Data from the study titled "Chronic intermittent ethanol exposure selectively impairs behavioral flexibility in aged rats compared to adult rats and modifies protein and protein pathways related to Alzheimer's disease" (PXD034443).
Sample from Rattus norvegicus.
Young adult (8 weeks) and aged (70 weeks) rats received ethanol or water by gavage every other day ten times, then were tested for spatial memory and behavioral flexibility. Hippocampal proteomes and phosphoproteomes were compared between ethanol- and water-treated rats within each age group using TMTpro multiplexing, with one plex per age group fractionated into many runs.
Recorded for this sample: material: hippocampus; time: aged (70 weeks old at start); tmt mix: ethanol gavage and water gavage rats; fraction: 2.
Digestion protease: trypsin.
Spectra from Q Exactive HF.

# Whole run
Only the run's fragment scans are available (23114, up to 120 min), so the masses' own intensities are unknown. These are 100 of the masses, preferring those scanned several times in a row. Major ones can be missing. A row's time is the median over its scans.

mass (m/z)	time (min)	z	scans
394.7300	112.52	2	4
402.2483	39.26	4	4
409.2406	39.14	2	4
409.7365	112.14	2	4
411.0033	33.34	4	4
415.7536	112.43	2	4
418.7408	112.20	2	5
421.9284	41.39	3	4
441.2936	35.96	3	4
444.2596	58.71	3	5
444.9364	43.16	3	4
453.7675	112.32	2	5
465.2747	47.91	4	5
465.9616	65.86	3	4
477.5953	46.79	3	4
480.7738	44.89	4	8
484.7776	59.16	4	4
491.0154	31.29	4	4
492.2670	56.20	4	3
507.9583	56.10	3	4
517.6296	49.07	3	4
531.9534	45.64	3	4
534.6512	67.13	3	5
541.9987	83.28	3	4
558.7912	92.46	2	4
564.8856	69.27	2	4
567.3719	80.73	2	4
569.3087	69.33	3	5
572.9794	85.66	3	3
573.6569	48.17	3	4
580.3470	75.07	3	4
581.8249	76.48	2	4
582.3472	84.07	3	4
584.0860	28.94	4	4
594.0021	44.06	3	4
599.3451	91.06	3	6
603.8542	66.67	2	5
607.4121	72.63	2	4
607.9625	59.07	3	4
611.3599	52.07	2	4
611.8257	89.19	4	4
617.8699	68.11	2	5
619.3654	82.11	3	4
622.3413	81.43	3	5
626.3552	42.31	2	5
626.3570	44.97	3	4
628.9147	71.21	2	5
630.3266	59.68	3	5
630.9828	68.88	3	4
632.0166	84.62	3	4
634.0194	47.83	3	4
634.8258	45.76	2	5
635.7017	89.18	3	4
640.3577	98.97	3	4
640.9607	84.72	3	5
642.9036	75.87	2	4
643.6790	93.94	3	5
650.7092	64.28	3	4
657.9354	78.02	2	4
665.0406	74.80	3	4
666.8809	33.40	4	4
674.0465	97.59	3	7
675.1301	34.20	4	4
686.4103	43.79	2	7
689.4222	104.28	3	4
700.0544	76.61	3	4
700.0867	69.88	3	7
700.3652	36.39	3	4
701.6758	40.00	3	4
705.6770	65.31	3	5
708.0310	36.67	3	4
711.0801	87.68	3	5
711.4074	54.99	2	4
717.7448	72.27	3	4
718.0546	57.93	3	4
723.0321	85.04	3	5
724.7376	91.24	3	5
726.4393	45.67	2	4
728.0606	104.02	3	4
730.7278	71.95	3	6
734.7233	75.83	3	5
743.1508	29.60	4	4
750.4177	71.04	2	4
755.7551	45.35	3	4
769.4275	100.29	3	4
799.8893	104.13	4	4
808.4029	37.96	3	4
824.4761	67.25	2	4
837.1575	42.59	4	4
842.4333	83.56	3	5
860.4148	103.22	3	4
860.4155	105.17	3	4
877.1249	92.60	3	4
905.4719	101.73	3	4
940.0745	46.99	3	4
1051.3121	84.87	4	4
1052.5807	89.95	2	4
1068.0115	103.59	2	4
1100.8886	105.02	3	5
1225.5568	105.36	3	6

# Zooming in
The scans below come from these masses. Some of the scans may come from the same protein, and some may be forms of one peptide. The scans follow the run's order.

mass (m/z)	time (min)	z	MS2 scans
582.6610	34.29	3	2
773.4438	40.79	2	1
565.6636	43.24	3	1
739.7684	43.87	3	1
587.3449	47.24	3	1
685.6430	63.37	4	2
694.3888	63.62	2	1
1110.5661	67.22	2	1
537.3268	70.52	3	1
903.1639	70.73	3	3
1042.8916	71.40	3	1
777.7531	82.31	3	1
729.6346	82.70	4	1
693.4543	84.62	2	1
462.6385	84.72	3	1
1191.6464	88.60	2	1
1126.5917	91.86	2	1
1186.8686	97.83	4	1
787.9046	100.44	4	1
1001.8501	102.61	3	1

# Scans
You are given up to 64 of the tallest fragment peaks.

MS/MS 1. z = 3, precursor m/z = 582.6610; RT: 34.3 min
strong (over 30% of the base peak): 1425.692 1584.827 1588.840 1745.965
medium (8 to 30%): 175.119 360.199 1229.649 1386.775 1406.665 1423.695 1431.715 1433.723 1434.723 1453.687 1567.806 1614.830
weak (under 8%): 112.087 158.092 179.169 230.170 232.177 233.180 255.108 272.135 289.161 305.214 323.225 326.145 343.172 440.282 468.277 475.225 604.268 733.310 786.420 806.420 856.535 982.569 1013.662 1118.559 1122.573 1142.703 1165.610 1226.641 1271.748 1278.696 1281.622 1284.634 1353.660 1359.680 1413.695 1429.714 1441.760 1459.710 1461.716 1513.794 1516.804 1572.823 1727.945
Possible peptides:
- (+304.21)-YLK(+304.21)EEDANR (prob. 99%)
Protein: Cell adhesion molecule 2 (Cadm2, Q1WIM2)
What each peak is:
112.087 imm. R-NH3
158.092 y1-NH3
175.119 y1
272.135 y2-NH3
289.161 y2
305.214 whole tag
343.172 y3-NH3
360.199 y3
440.282 a1
468.277 b1
475.225 y4
604.268 y5
733.310 y6
1013.662 b3
1142.703 b4
1165.610 y7
1271.748 b5
1278.696 y8
1386.775 b6
1745.965 precursor

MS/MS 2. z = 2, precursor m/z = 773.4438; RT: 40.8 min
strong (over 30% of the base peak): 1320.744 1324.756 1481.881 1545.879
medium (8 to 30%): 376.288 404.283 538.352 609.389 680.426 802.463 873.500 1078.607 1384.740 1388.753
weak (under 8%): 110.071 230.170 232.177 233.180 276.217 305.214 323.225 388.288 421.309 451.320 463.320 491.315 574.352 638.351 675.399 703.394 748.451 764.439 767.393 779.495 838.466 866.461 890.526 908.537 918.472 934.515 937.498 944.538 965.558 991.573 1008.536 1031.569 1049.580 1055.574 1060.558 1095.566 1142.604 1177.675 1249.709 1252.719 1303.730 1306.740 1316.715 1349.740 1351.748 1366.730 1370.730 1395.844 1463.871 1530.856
Possible peptides:
- (+304.21)-VSM(+15.99)EVAASK(+304.21) (prob. 99%)
Protein: 1-acylglycerol-3-phosphate O-acyltransferase 3 (Predicted), isoform CRA_b (Agpat3, A6JK33)
What each peak is:
305.214 whole tag
376.288 a1
404.283 b1
451.320 y1
463.320 a2
491.315 b2
538.352 y2
574.352 b3-CH4SO
609.389 y3
638.351 b3
680.426 y4
703.394 b4-CH4SO
764.439 precursor-H2O++
767.393 b4
779.495 y5
802.463 b5-CH4SO
838.466 a5
866.461 b5
873.500 b6-CH4SO
890.526 y6-H2O
908.537 y6
937.498 b6
944.538 b7-CH4SO
991.573 y7-CH4SO
1008.536 b7
1031.569 b8-CH4SO
1055.574 y7
1078.607 y8-CH4SO
1095.566 b8
1142.604 y8
1545.879 precursor

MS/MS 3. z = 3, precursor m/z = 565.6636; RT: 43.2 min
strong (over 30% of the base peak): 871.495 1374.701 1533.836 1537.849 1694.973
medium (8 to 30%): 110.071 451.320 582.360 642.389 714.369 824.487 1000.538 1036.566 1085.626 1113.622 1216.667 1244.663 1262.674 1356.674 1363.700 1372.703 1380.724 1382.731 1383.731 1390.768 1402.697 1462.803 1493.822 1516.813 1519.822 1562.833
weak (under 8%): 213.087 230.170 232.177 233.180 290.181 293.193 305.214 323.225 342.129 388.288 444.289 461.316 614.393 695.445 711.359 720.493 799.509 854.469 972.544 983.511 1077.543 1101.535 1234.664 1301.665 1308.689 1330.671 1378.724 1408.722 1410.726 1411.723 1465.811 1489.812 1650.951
Possible peptides:
- (+304.21)-RPTPDELMK(+304.21) (prob. 99%)
Protein: TBC1 domain containing kinase (Tbck, A0ABK0M685)
What each peak is:
305.214 whole tag
342.129 PDE internal
451.320 y1
461.316 b1
582.360 y2
642.389 b3-NH3
695.445 y3
824.487 y4
854.469 b5-NH3
871.495 b5
972.544 a6
983.511 b6-NH3
1000.538 b6
1036.566 y6
1085.626 a7
1113.622 b7
1216.667 y8-H2O
1234.664 y8
1244.663 b8
1694.973 precursor

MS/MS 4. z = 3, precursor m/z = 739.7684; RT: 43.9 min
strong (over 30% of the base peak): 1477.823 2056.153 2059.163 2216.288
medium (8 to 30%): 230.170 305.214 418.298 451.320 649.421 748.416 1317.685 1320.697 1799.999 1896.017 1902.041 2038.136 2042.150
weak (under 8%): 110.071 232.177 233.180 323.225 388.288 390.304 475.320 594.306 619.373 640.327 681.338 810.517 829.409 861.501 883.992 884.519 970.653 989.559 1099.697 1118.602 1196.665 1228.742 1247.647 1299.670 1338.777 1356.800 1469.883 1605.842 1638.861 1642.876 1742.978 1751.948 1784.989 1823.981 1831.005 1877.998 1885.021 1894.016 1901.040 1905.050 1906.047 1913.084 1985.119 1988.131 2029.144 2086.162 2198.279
Possible peptides:
- (+304.21)-IGGSEIQEESK(+304.21)K(+304.21) (prob. 99%)
Protein: Poly (ADP-ribose) polymerase family, member 9 (Parp9, A0A8I6AD67)
What each peak is:
305.214 whole tag
390.304 a1
418.298 b1
451.320 y1
475.320 b2
619.373 b4
748.416 b5
861.501 b6
883.992 b11++
970.653 y3
989.559 b7
1099.697 y4
1118.602 b8
1228.742 y5
1247.647 b9
1338.777 y6-H2O
1356.800 y6
1469.883 y7
1742.978 y10
1799.999 y11

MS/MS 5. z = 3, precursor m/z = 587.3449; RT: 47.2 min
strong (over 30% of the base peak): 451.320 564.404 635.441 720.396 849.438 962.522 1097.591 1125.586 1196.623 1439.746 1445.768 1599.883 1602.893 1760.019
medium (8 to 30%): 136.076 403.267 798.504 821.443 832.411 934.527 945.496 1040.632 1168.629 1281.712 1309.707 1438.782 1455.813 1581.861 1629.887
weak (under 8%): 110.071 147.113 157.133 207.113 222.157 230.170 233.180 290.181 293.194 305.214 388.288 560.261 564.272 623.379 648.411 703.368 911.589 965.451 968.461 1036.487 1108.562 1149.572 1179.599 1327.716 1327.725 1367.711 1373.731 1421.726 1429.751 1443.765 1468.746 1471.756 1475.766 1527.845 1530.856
Possible peptides:
- (+304.21)-RGSDELYAIK(+304.21) (prob. 99%)
Protein: Protein kinase C gamma type (Prkcg, P63319)
What each peak is:
136.076 imm. Y
305.214 whole tag
451.320 y1
564.404 y2
635.441 y3
703.368 b4-NH3
720.396 b4
798.504 y4
821.443 a5
832.411 b5-NH3
849.438 b5
911.589 y5
934.527 a6
945.496 b6-NH3
962.522 b6
1040.632 y6
1097.591 a7
1108.562 b7-NH3
1125.586 b7
1168.629 a8
1179.599 b8-NH3
1196.623 b8
1281.712 a9
1309.707 b9
1760.019 precursor

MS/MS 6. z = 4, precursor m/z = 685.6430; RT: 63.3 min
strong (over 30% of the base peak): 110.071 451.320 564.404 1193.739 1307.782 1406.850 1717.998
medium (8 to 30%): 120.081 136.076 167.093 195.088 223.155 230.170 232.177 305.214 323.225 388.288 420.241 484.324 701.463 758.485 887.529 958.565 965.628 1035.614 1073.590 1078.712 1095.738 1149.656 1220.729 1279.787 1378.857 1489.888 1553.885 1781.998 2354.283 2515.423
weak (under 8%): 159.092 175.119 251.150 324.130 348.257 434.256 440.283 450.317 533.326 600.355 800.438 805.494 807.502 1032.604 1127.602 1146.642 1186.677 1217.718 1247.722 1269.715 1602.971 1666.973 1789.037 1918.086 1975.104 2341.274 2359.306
Possible peptides:
- (+304.21)-DLK(+304.21)LDNVM(+15.99)LDAEGHIK(+304.21) (prob. 99%)
Protein: Protein kinase C gamma type (Prkcg, P63319)
What each peak is:
110.071 imm. H
167.093 GH-CO internal
195.088 GH internal
223.155 HI-CO internal
251.150 HI internal
305.214 whole tag
324.130 EGH internal
420.241 b1
451.320 y1
533.326 b2
564.404 y2
701.463 y3
758.485 y4
887.529 y5
958.565 y6
965.628 b3
1073.590 y7
1078.712 b4
1186.677 y8
1193.739 b5
1269.715 y9-CH4SO
1279.787 a6
1307.782 b6
1378.857 a7
1406.850 b7
1489.888 b8-CH4SO
1553.885 b8
1602.971 b9-CH4SO
1666.973 b9
1717.998 b10-CH4SO
1781.998 b10
1789.037 b11-CH4SO
1918.086 b12-CH4SO
1975.104 b13-CH4SO

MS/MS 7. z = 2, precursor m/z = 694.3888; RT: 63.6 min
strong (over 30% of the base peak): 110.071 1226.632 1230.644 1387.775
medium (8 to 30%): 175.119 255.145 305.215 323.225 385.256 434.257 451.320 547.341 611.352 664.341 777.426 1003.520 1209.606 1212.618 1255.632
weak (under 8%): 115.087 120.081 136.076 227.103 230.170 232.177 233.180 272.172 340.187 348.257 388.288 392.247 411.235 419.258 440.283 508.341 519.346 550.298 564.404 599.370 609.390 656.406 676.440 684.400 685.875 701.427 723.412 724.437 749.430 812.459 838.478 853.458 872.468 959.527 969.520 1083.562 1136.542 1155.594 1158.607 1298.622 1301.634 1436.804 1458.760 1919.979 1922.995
Possible peptides:
- (+304.21)-NMNLPEIPR (prob. 99%)
Protein: Adaptor related protein complex 3 subunit sigma 1 (Ap3s1, G3V9Y9)
What each peak is:
175.119 y1
255.145 y2-NH3
272.172 y2
305.215 whole tag
385.256 y3
419.258 b1
550.298 b2
611.352 y5
664.341 b3
685.875 precursor-NH3++
724.437 y6
749.430 a4
777.426 b4
838.478 y7
969.520 y8
1003.520 b6
1387.775 precursor

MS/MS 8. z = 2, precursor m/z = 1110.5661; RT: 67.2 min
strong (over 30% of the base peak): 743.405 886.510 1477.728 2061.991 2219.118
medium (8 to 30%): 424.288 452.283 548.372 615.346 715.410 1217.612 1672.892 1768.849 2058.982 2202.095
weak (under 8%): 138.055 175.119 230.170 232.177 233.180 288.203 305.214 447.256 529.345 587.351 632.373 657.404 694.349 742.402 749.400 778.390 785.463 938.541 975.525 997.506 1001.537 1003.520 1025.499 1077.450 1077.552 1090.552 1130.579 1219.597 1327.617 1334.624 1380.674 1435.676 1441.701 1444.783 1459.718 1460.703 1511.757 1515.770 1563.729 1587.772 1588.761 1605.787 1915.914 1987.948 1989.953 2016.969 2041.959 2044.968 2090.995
Possible peptides:
- (+304.21)-FYQPYSEDTQQQIIR (prob. 99%)
Protein: Adaptor related protein complex 3 subunit sigma 1 (Ap3s1, G3V9Y9)
What each peak is:
175.119 y1
288.203 y2
305.214 whole tag
424.288 a1
452.283 b1
529.345 y4
587.351 a2
615.346 b2
657.404 y5
715.410 a3
743.405 b3
785.463 y6
886.510 y7
975.525 a5
1001.537 y8
1003.520 b5
1090.552 b6
1130.579 y9
1217.612 y10
1219.597 b7
1334.624 b8
1380.674 y11
1435.676 b9
1459.718 y12-H2O
1460.703 y12-NH3
1477.728 y12
1563.729 b10
1587.772 y13-H2O
1588.761 y13-NH3
1605.787 y13
1768.849 y14
1915.914 b13-NH3

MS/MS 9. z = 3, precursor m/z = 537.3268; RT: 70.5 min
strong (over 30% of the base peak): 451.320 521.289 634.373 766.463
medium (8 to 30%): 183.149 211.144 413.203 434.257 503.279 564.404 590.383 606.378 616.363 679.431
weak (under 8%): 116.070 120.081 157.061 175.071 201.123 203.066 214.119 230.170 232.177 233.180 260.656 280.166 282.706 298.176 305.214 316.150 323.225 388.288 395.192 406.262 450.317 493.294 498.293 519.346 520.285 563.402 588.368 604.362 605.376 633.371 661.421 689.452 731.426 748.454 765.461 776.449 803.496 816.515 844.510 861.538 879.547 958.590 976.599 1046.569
Possible peptides:
- (+304.21)-ESIPLSDLK(+304.21) (prob. 99%)
Protein: TBC1 domain containing kinase (Tbck, A0ABK0M685)
What each peak is:
175.071 SD-CO internal
183.149 IP-CO internal
201.123 SI internal
203.066 SD internal
211.144 IP internal
280.166 SIP-H2O internal
282.706 y2++
298.176 SIP internal
305.214 whole tag
316.150 LSD internal
406.262 a1
413.203 PLSD internal
434.257 b1
451.320 y1
493.294 a2
503.279 b2-H2O
521.289 b2
564.404 y2
606.378 a3
616.363 b3-H2O
634.373 b3
661.421 y3-H2O
679.431 y3
731.426 b4
748.454 y4-H2O
766.463 y4
816.515 a5
844.510 b5
861.538 y5-H2O
879.547 y5
958.590 y6-H2O
976.599 y6
1046.569 b7

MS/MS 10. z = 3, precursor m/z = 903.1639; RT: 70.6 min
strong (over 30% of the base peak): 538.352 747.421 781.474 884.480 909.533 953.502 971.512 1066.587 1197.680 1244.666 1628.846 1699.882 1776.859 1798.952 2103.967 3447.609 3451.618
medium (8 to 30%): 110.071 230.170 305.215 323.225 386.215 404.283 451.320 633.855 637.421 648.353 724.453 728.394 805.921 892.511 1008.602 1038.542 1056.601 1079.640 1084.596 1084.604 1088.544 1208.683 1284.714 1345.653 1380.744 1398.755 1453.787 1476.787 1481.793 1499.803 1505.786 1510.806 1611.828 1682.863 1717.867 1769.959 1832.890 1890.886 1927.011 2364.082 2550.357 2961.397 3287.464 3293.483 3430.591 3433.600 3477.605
Possible peptides:
- (+304.21)-EEALHSIISNTEAVQGSVSK(+304.21) (prob. 99%)
Protein: Heat shock protein 75 kDa, mitochondrial (Trap1, Q5XHZ0)
What each peak is:
110.071 imm. H
305.215 whole tag
451.320 y1
538.352 y2
633.855 b9-H2O++
637.421 y3
724.453 y4
747.421 b4
781.474 y5
805.921 b12-H2O++
884.480 b5
892.511 y6-NH3
909.533 y6
953.502 b6-H2O
971.512 b6
1008.602 y7
1056.601 a7
1066.587 b7-H2O
1079.640 y8
1084.596 b7
1197.680 b8
1208.683 y9
1284.714 b9
1380.744 b10-H2O
1398.755 b10
1481.793 b11-H2O
1499.803 b11
1510.806 y12
1611.828 b12-NH3
1628.846 b12
1682.863 b13-NH3
1699.882 b13
1798.952 b14
1927.011 b15

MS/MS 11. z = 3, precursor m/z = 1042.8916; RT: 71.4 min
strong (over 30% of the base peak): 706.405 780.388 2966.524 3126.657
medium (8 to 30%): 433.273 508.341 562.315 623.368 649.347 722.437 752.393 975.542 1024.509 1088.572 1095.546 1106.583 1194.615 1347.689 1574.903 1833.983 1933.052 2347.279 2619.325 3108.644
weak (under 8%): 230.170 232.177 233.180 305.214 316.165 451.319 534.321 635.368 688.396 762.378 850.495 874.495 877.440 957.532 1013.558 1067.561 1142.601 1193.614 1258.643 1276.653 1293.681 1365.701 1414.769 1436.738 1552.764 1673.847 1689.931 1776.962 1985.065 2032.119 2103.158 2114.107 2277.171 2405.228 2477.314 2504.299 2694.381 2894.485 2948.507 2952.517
Possible peptides:
- (+304.21)-QESMPFAVVGSDK(+304.21)EYQVN(+0.98)GK(+304.21) (prob. 99%)
Protein: Neuronal-specific septin-3 (Septin3, Q9WU34)
What each peak is:
305.214 whole tag
316.165 PFA internal
433.273 b1
451.319 y1
508.341 y2
534.321 a2
562.315 b2
623.368 y3
635.368 SDK(+304.21) internal
649.347 b3
722.437 y4
752.393 a4
762.378 b4-H2O
780.388 b4
850.495 y5
877.440 b5
1013.558 y6
1024.509 b6
1095.546 b7
1142.601 y7
1194.615 b8
1276.653 b9-NH3
1293.681 b9
1347.689 y19++
1552.764 b12
1574.903 y8
1689.931 y9
1776.962 y10
1833.983 y11
1933.052 y12
1985.065 b13
2032.119 y13
2103.158 y14
2114.107 b14
2277.171 b15
2347.279 y16
2405.228 b16
2504.299 b17
2619.325 b18
2694.381 y19
3126.657 precursor

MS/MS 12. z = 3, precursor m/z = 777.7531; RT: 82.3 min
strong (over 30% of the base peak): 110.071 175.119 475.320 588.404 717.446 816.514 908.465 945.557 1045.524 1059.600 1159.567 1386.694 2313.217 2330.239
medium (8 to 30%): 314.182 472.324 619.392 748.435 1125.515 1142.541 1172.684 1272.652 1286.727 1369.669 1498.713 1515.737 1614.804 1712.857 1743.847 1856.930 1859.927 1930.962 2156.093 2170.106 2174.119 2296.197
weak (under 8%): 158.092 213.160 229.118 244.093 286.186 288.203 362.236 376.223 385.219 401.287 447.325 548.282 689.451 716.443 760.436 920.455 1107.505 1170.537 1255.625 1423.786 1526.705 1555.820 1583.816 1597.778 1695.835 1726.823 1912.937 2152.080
Possible peptides:
- (+304.21)-GIIEVENLNHC(+57.02)EFALLR (prob. 99%)
Protein: Neuronal-specific septin-3 (Septin3, Q9WU34)
What each peak is:
110.071 imm. H
158.092 y1-NH3
175.119 y1
229.118 EV internal
244.093 EN internal
288.203 y2
362.236 b1
401.287 y3
447.325 a2
472.324 y4
475.320 b2
588.404 b3
619.392 y5
689.451 a4
717.446 b4
748.435 y6
816.514 b5
908.465 y7
920.455 y15-NH3++
945.557 b6
1045.524 y8
1059.600 b7
1142.541 y9-NH3
1159.567 y9
1172.684 b8
1255.625 y10-NH3
1272.652 y10
1286.727 b9
1369.669 y11-NH3
1386.694 y11
1423.786 b10
1498.713 y12-NH3
1515.737 y12
1555.820 a11
1583.816 b11
1597.778 y13-NH3
1614.804 y13
1695.835 b12-NH3
1712.857 b12
1726.823 y14-NH3
1743.847 y14
1856.930 y15
1859.927 b13
1912.937 b14-H2O
1930.962 b14

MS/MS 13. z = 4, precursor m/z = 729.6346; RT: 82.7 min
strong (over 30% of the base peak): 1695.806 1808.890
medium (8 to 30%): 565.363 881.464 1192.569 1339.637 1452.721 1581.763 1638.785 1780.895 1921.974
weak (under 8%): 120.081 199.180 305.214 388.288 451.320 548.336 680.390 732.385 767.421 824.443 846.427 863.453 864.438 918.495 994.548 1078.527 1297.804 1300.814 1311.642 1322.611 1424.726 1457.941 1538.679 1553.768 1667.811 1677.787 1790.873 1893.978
Possible peptides:
- (+304.21)-RDENVC(+57.02)NFLEGGLLIGGSDNK(+304.21) (prob. 99%)
Protein: Adaptor related protein complex 3 subunit sigma 1 (Ap3s1, G3V9Y9)
What each peak is:
120.081 imm. F
305.214 whole tag
451.320 y1
548.336 y2-NH3
565.363 y2
680.390 y3
767.421 y4
824.443 y5
863.453 y6-H2O
864.438 y6-NH3
881.464 y6
918.495 b5
994.548 y7
1078.527 b6
1192.569 b7
1311.642 a8
1322.611 b8-NH3
1339.637 b8
1424.726 a9
1452.721 b9
1553.768 a10
1581.763 b10
1638.785 b11
1667.811 a12
1677.787 b12-H2O
1695.806 b12
1780.895 a13
1790.873 b13-H2O
1808.890 b13
1893.978 a14
1921.974 b14

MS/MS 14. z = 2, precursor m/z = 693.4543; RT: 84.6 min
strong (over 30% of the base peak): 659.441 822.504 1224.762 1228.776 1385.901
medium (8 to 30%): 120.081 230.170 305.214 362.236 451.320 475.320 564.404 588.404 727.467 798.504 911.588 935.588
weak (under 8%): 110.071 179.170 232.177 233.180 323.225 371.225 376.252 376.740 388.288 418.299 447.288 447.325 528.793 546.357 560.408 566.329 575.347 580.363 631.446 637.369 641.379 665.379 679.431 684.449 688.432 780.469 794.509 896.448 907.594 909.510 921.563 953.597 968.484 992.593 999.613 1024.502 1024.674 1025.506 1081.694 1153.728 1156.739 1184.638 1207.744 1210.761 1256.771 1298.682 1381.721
Possible peptides:
- (+304.21)-GLLAYLK(+304.21) (prob. 99%)
Protein: 1-acylglycerol-3-phosphate O-acyltransferase 3 (Predicted), isoform CRA_b (Agpat3, A6JK33)
What each peak is:
305.214 whole tag
362.236 b1
447.325 a2
451.320 y1
475.320 b2
560.408 a3
564.404 y2
588.404 b3
631.446 a4
659.441 b4
684.449 precursor-H2O++
727.467 y3
794.509 a5
798.504 y4
822.504 b5
907.594 a6
911.588 y5
935.588 b6
1024.674 y6
1385.901 precursor

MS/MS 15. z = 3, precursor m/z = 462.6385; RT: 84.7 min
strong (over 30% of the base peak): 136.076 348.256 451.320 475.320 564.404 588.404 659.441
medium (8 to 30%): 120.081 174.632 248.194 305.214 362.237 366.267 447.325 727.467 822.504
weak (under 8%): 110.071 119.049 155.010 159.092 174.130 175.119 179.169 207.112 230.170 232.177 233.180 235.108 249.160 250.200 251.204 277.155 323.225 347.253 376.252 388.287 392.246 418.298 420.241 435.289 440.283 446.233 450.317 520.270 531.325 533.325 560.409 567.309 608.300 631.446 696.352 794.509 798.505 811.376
The same neutral mass as scan 14, at another charge and at about the same time. Recurring here: scan 14's b2, b3, b4, b5, y1, y2, y3 and y4.
Possible peptides:
- (+304.21)-GLLAYLK(+304.21) (prob. 99%)
Protein: 1-acylglycerol-3-phosphate O-acyltransferase 3 (Predicted), isoform CRA_b (Agpat3, A6JK33)
What each peak is:
136.076 imm. Y
207.112 AY-CO internal
235.108 AY internal
249.160 YL-CO internal
277.155 YL internal
305.214 whole tag
362.237 b1
447.325 a2
451.320 y1
475.320 b2
560.409 a3
564.404 y2
588.404 b3
631.446 a4
659.441 b4
727.467 y3
794.509 a5
798.505 y4
822.504 b5

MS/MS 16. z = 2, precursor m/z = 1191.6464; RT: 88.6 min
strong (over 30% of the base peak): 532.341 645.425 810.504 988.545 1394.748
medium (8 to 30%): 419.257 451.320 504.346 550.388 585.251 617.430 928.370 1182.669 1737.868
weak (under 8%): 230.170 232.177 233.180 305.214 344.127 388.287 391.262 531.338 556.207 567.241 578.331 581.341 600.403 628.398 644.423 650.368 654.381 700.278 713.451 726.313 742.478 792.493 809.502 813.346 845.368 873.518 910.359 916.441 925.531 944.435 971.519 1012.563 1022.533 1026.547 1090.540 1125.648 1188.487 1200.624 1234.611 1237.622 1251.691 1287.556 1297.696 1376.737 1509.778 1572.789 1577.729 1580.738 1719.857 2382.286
Possible peptides:
- (+304.21)-NLIPMDPN(+0.98)GLSDPYVK(+304.21) (prob. 99%)
Protein: Protein kinase C gamma type (Prkcg, P63319) (or a close relative)
What each peak is:
305.214 whole tag
344.127 PMD internal
391.262 a1
419.257 b1
451.320 y1
504.346 a2
532.341 b2
550.388 y2
556.207 PMDPN(+0.98) internal
585.251 PN(+0.98)GLSD internal
617.430 a3
628.398 b3-NH3
645.425 b3
713.451 y3
742.478 b4
792.493 y4-H2O
810.504 y4
873.518 b5
925.531 y5
971.519 b6-NH3
988.545 b6
1012.563 y6
1125.648 y7
1182.669 y8
1200.624 b8
1297.696 y9
1376.737 y10-H2O
1394.748 y10
1509.778 y11
1572.789 b12
1719.857 y13-H2O
1737.868 y13
2382.286 precursor

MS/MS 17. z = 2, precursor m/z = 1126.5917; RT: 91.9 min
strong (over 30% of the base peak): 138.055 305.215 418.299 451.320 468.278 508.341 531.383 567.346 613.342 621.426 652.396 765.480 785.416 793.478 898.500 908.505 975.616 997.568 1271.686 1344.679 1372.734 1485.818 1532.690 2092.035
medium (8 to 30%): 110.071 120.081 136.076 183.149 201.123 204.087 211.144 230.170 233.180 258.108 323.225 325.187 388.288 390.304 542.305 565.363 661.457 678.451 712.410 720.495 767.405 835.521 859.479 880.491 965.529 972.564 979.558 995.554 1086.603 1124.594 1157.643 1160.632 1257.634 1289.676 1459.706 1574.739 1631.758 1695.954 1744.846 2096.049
Possible peptides:
- (+304.21)-LLFDDGYEC(+57.02)DVLGK(+304.21) (prob. 99%)
Protein: TP53-binding protein 1 (Tp53bp1, F1M842)
What each peak is:
120.081 imm. F
136.076 imm. Y
305.215 whole tag
390.304 a1
418.299 b1
451.320 y1
508.341 y2
531.383 b2
621.426 y3
678.451 b3
720.495 y4
765.480 a4
793.478 b4
835.521 y5
908.505 b5
965.529 b6
995.554 y6
1124.594 y7
1257.634 b8
1344.679 y9
1459.706 y10
1532.690 b10
1574.739 y11
1631.758 b11
1744.846 b12

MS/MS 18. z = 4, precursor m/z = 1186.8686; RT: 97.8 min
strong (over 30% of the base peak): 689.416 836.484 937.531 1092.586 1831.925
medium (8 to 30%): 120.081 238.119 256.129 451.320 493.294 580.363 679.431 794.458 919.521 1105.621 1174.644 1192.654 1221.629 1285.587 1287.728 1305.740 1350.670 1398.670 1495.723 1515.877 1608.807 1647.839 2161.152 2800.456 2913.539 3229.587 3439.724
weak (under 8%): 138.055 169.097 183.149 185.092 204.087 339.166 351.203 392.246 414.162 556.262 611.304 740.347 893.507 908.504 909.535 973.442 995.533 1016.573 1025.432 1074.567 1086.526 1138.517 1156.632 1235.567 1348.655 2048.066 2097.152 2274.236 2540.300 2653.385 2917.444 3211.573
Possible peptides:
- (+304.21)-STPVFTPASLPIPSQPEFSHDIFIPSPSLEEPSNDVEK(+304.21) (prob. 99%)
Protein: TP53-binding protein 1 (Tp53bp1, F1M842)
What each peak is:
120.081 imm. F
169.097 PA internal
185.092 PS internal
238.119 PAS-H2O internal
256.129 PAS internal
392.246 b1
414.162 PSND internal
451.320 y1
493.294 b2
556.262 PSLEE internal
580.363 y2
611.304 PSPSLE internal
679.431 y3
689.416 b4
794.458 y4
836.484 b5
908.504 y5
909.535 a6
919.521 b6-H2O
937.531 b6
995.533 y6
1016.573 b7-H2O
1074.567 y7-H2O
1092.586 y7
1105.621 b8
1174.644 b9-H2O
1192.654 b9
1221.629 y8
1287.728 b10-H2O
1305.740 b10
1350.670 y9
1515.877 b12
1647.839 y12
1831.925 y14
2540.300 b21
2653.385 b22
2800.456 b23
2913.539 b24
2917.444 y23
3211.573 y26-H2O
3229.587 y26
3439.724 y28

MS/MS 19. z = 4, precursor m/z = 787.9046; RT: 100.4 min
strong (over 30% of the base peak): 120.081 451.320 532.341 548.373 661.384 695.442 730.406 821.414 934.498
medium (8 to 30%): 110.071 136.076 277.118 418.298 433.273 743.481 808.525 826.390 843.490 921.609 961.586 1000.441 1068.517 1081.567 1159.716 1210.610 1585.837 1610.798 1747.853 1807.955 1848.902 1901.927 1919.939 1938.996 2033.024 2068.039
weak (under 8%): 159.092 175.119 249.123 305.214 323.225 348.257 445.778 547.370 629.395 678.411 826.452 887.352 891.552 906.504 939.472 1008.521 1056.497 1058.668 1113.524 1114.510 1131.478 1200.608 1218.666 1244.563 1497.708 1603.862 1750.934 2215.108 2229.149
Possible peptides:
- (+304.21)-GAVEC(+57.02)LFEMGFEEGETHLIFPK(+304.21) (prob. 99%)
Protein: Peptide-N(4)-(N-acetyl-beta-glucosaminyl)asparagine amidase (Ngly1, Q5XI55)
What each peak is:
110.071 imm. H
120.081 imm. F
249.123 FE-CO internal
277.118 FE internal
305.214 whole tag
433.273 b2
451.320 y1
532.341 b3
548.373 y2
661.384 b4
678.411 y3-NH3
695.442 y3
808.525 y4
821.414 b5
906.504 a6
921.609 y5
934.498 b6
1058.668 y6
1081.567 b7
1114.510 b17++
1159.716 y7
1210.610 b8
1603.862 y11
1750.934 y12
1807.955 y13
1938.996 y14
2068.039 y15
2215.108 y16

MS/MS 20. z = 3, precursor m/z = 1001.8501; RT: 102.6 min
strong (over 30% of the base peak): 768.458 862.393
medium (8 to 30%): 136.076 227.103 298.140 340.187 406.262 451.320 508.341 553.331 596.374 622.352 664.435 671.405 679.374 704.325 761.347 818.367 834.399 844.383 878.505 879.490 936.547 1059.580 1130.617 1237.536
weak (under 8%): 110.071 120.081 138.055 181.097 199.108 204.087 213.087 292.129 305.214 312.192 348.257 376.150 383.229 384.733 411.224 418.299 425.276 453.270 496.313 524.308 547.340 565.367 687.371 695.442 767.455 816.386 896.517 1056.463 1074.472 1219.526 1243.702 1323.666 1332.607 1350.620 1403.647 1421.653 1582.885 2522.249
Possible peptides:
- (+304.21)-TFC(+47.98)GTPDYIAPEIIAYQPYGK(+304.21) (prob. 90%)
Protein: Protein kinase C gamma type (Prkcg, P63319) (or a close relative)
What each peak is:
120.081 imm. F
136.076 imm. Y
181.097 TP-H2O internal
199.108 TP internal
213.087 PD internal
227.103 PE internal
292.129 YQ internal
298.140 APE internal
305.214 whole tag
340.187 PEI internal
376.150 PDY internal
384.733 y4++
406.262 b1
411.224 IAPE internal
451.320 y1
453.270 PEII internal
508.341 y2
524.308 PEIIA internal
553.331 b2
622.352 y8++
671.405 y3
687.371 PEIIAY internal
704.325 b3
761.347 b4
768.458 y4
834.399 a5
844.383 b5-H2O
862.393 b5
879.490 y5-NH3
896.517 y5
1056.463 b7-H2O
1059.580 y6
1074.472 b7
1130.617 y7
1219.526 b8-H2O
1237.536 b8
1243.702 y8
1332.607 b9-H2O
1350.620 b9
1403.647 b10-H2O
1421.653 b10
1582.885 y11

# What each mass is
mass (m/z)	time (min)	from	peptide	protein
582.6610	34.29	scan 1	(+304.21)-YLK(+304.21)EEDANR	Cadm2
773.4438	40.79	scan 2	(+304.21)-VSM(+15.99)EVAASK(+304.21)	Agpat3
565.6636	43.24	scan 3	(+304.21)-RPTPDELMK(+304.21)	Tbck
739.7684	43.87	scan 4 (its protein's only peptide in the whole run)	(+304.21)-IGGSEIQEESK(+304.21)K(+304.21)	Parp9 (rests on one peptide)
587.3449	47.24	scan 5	(+304.21)-RGSDELYAIK(+304.21)	Prkcg
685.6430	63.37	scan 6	(+304.21)-DLK(+304.21)LDNVM(+15.99)LDAEGHIK(+304.21)	Prkcg
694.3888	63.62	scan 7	(+304.21)-NMNLPEIPR	Ap3s1
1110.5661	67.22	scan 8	(+304.21)-FYQPYSEDTQQQIIR	Ap3s1
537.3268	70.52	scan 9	(+304.21)-ESIPLSDLK(+304.21)	Tbck
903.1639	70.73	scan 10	(+304.21)-EEALHSIISNTEAVQGSVSK(+304.21)	Trap1
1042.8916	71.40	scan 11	(+304.21)-QESMPFAVVGSDK(+304.21)EYQVN(+0.98)GK(+304.21)	Septin3
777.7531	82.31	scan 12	(+304.21)-GIIEVENLNHC(+57.02)EFALLR	Septin3
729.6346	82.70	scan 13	(+304.21)-RDENVC(+57.02)NFLEGGLLIGGSDNK(+304.21)	Ap3s1
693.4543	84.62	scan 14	(+304.21)-GLLAYLK(+304.21)	Agpat3
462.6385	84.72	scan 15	(+304.21)-GLLAYLK(+304.21)	Agpat3
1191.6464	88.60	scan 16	(+304.21)-NLIPMDPN(+0.98)GLSDPYVK(+304.21)	Prkcg (or a close relative)
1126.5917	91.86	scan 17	(+304.21)-LLFDDGYEC(+57.02)DVLGK(+304.21)	Tp53bp1
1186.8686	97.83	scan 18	(+304.21)-STPVFTPASLPIPSQPEFSHDIFIPSPSLEEPSNDVEK(+304.21)	Tp53bp1
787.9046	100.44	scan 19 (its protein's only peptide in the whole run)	(+304.21)-GAVEC(+57.02)LFEMGFEEGETHLIFPK(+304.21)	Ngly1 (rests on one peptide)
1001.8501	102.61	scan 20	(+304.21)-TFC(+47.98)GTPDYIAPEIIAYQPYGK(+304.21)	Prkcg (or a close relative)

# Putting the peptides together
- Scans 2, 14 and 15: 2 peptides of 1-acylglycerol-3-phosphate O-acyltransferase 3 (Predicted), isoform CRA_b (Agpat3, A6JK33). These scans cover residues 2-8 and 187-195 of its 376 residues.
- Scans 3 and 9: 2 peptides of TBC1 domain containing kinase (Tbck, A0ABK0M685). These scans cover residues 261-269 and 749-757 of its 922 residues.
- Scans 5, 6, 16 and 20: 4 peptides of Protein kinase C gamma type (Prkcg, P63319). These scans cover residues 182-197, 371-380, 480-495 and 514-534 of its 697 residues. 2 of the peptides could also come from a close relative.
- Scans 7, 8 and 13: 3 peptides of Adaptor related protein complex 3 subunit sigma 1 (Ap3s1, G3V9Y9). These scans cover residues 19-33, 42-62 and 183-191 of its 209 residues.
- Scans 11 and 12: 2 peptides of Neuronal-specific septin-3 (Septin3, Q9WU34). These scans cover residues 256-275 and 285-301 of its 358 residues.
- Scans 17 and 18: 2 peptides of TP53-binding protein 1 (Tp53bp1, F1M842). These scans cover residues 441-478 and 1517-1530 of its 1972 residues.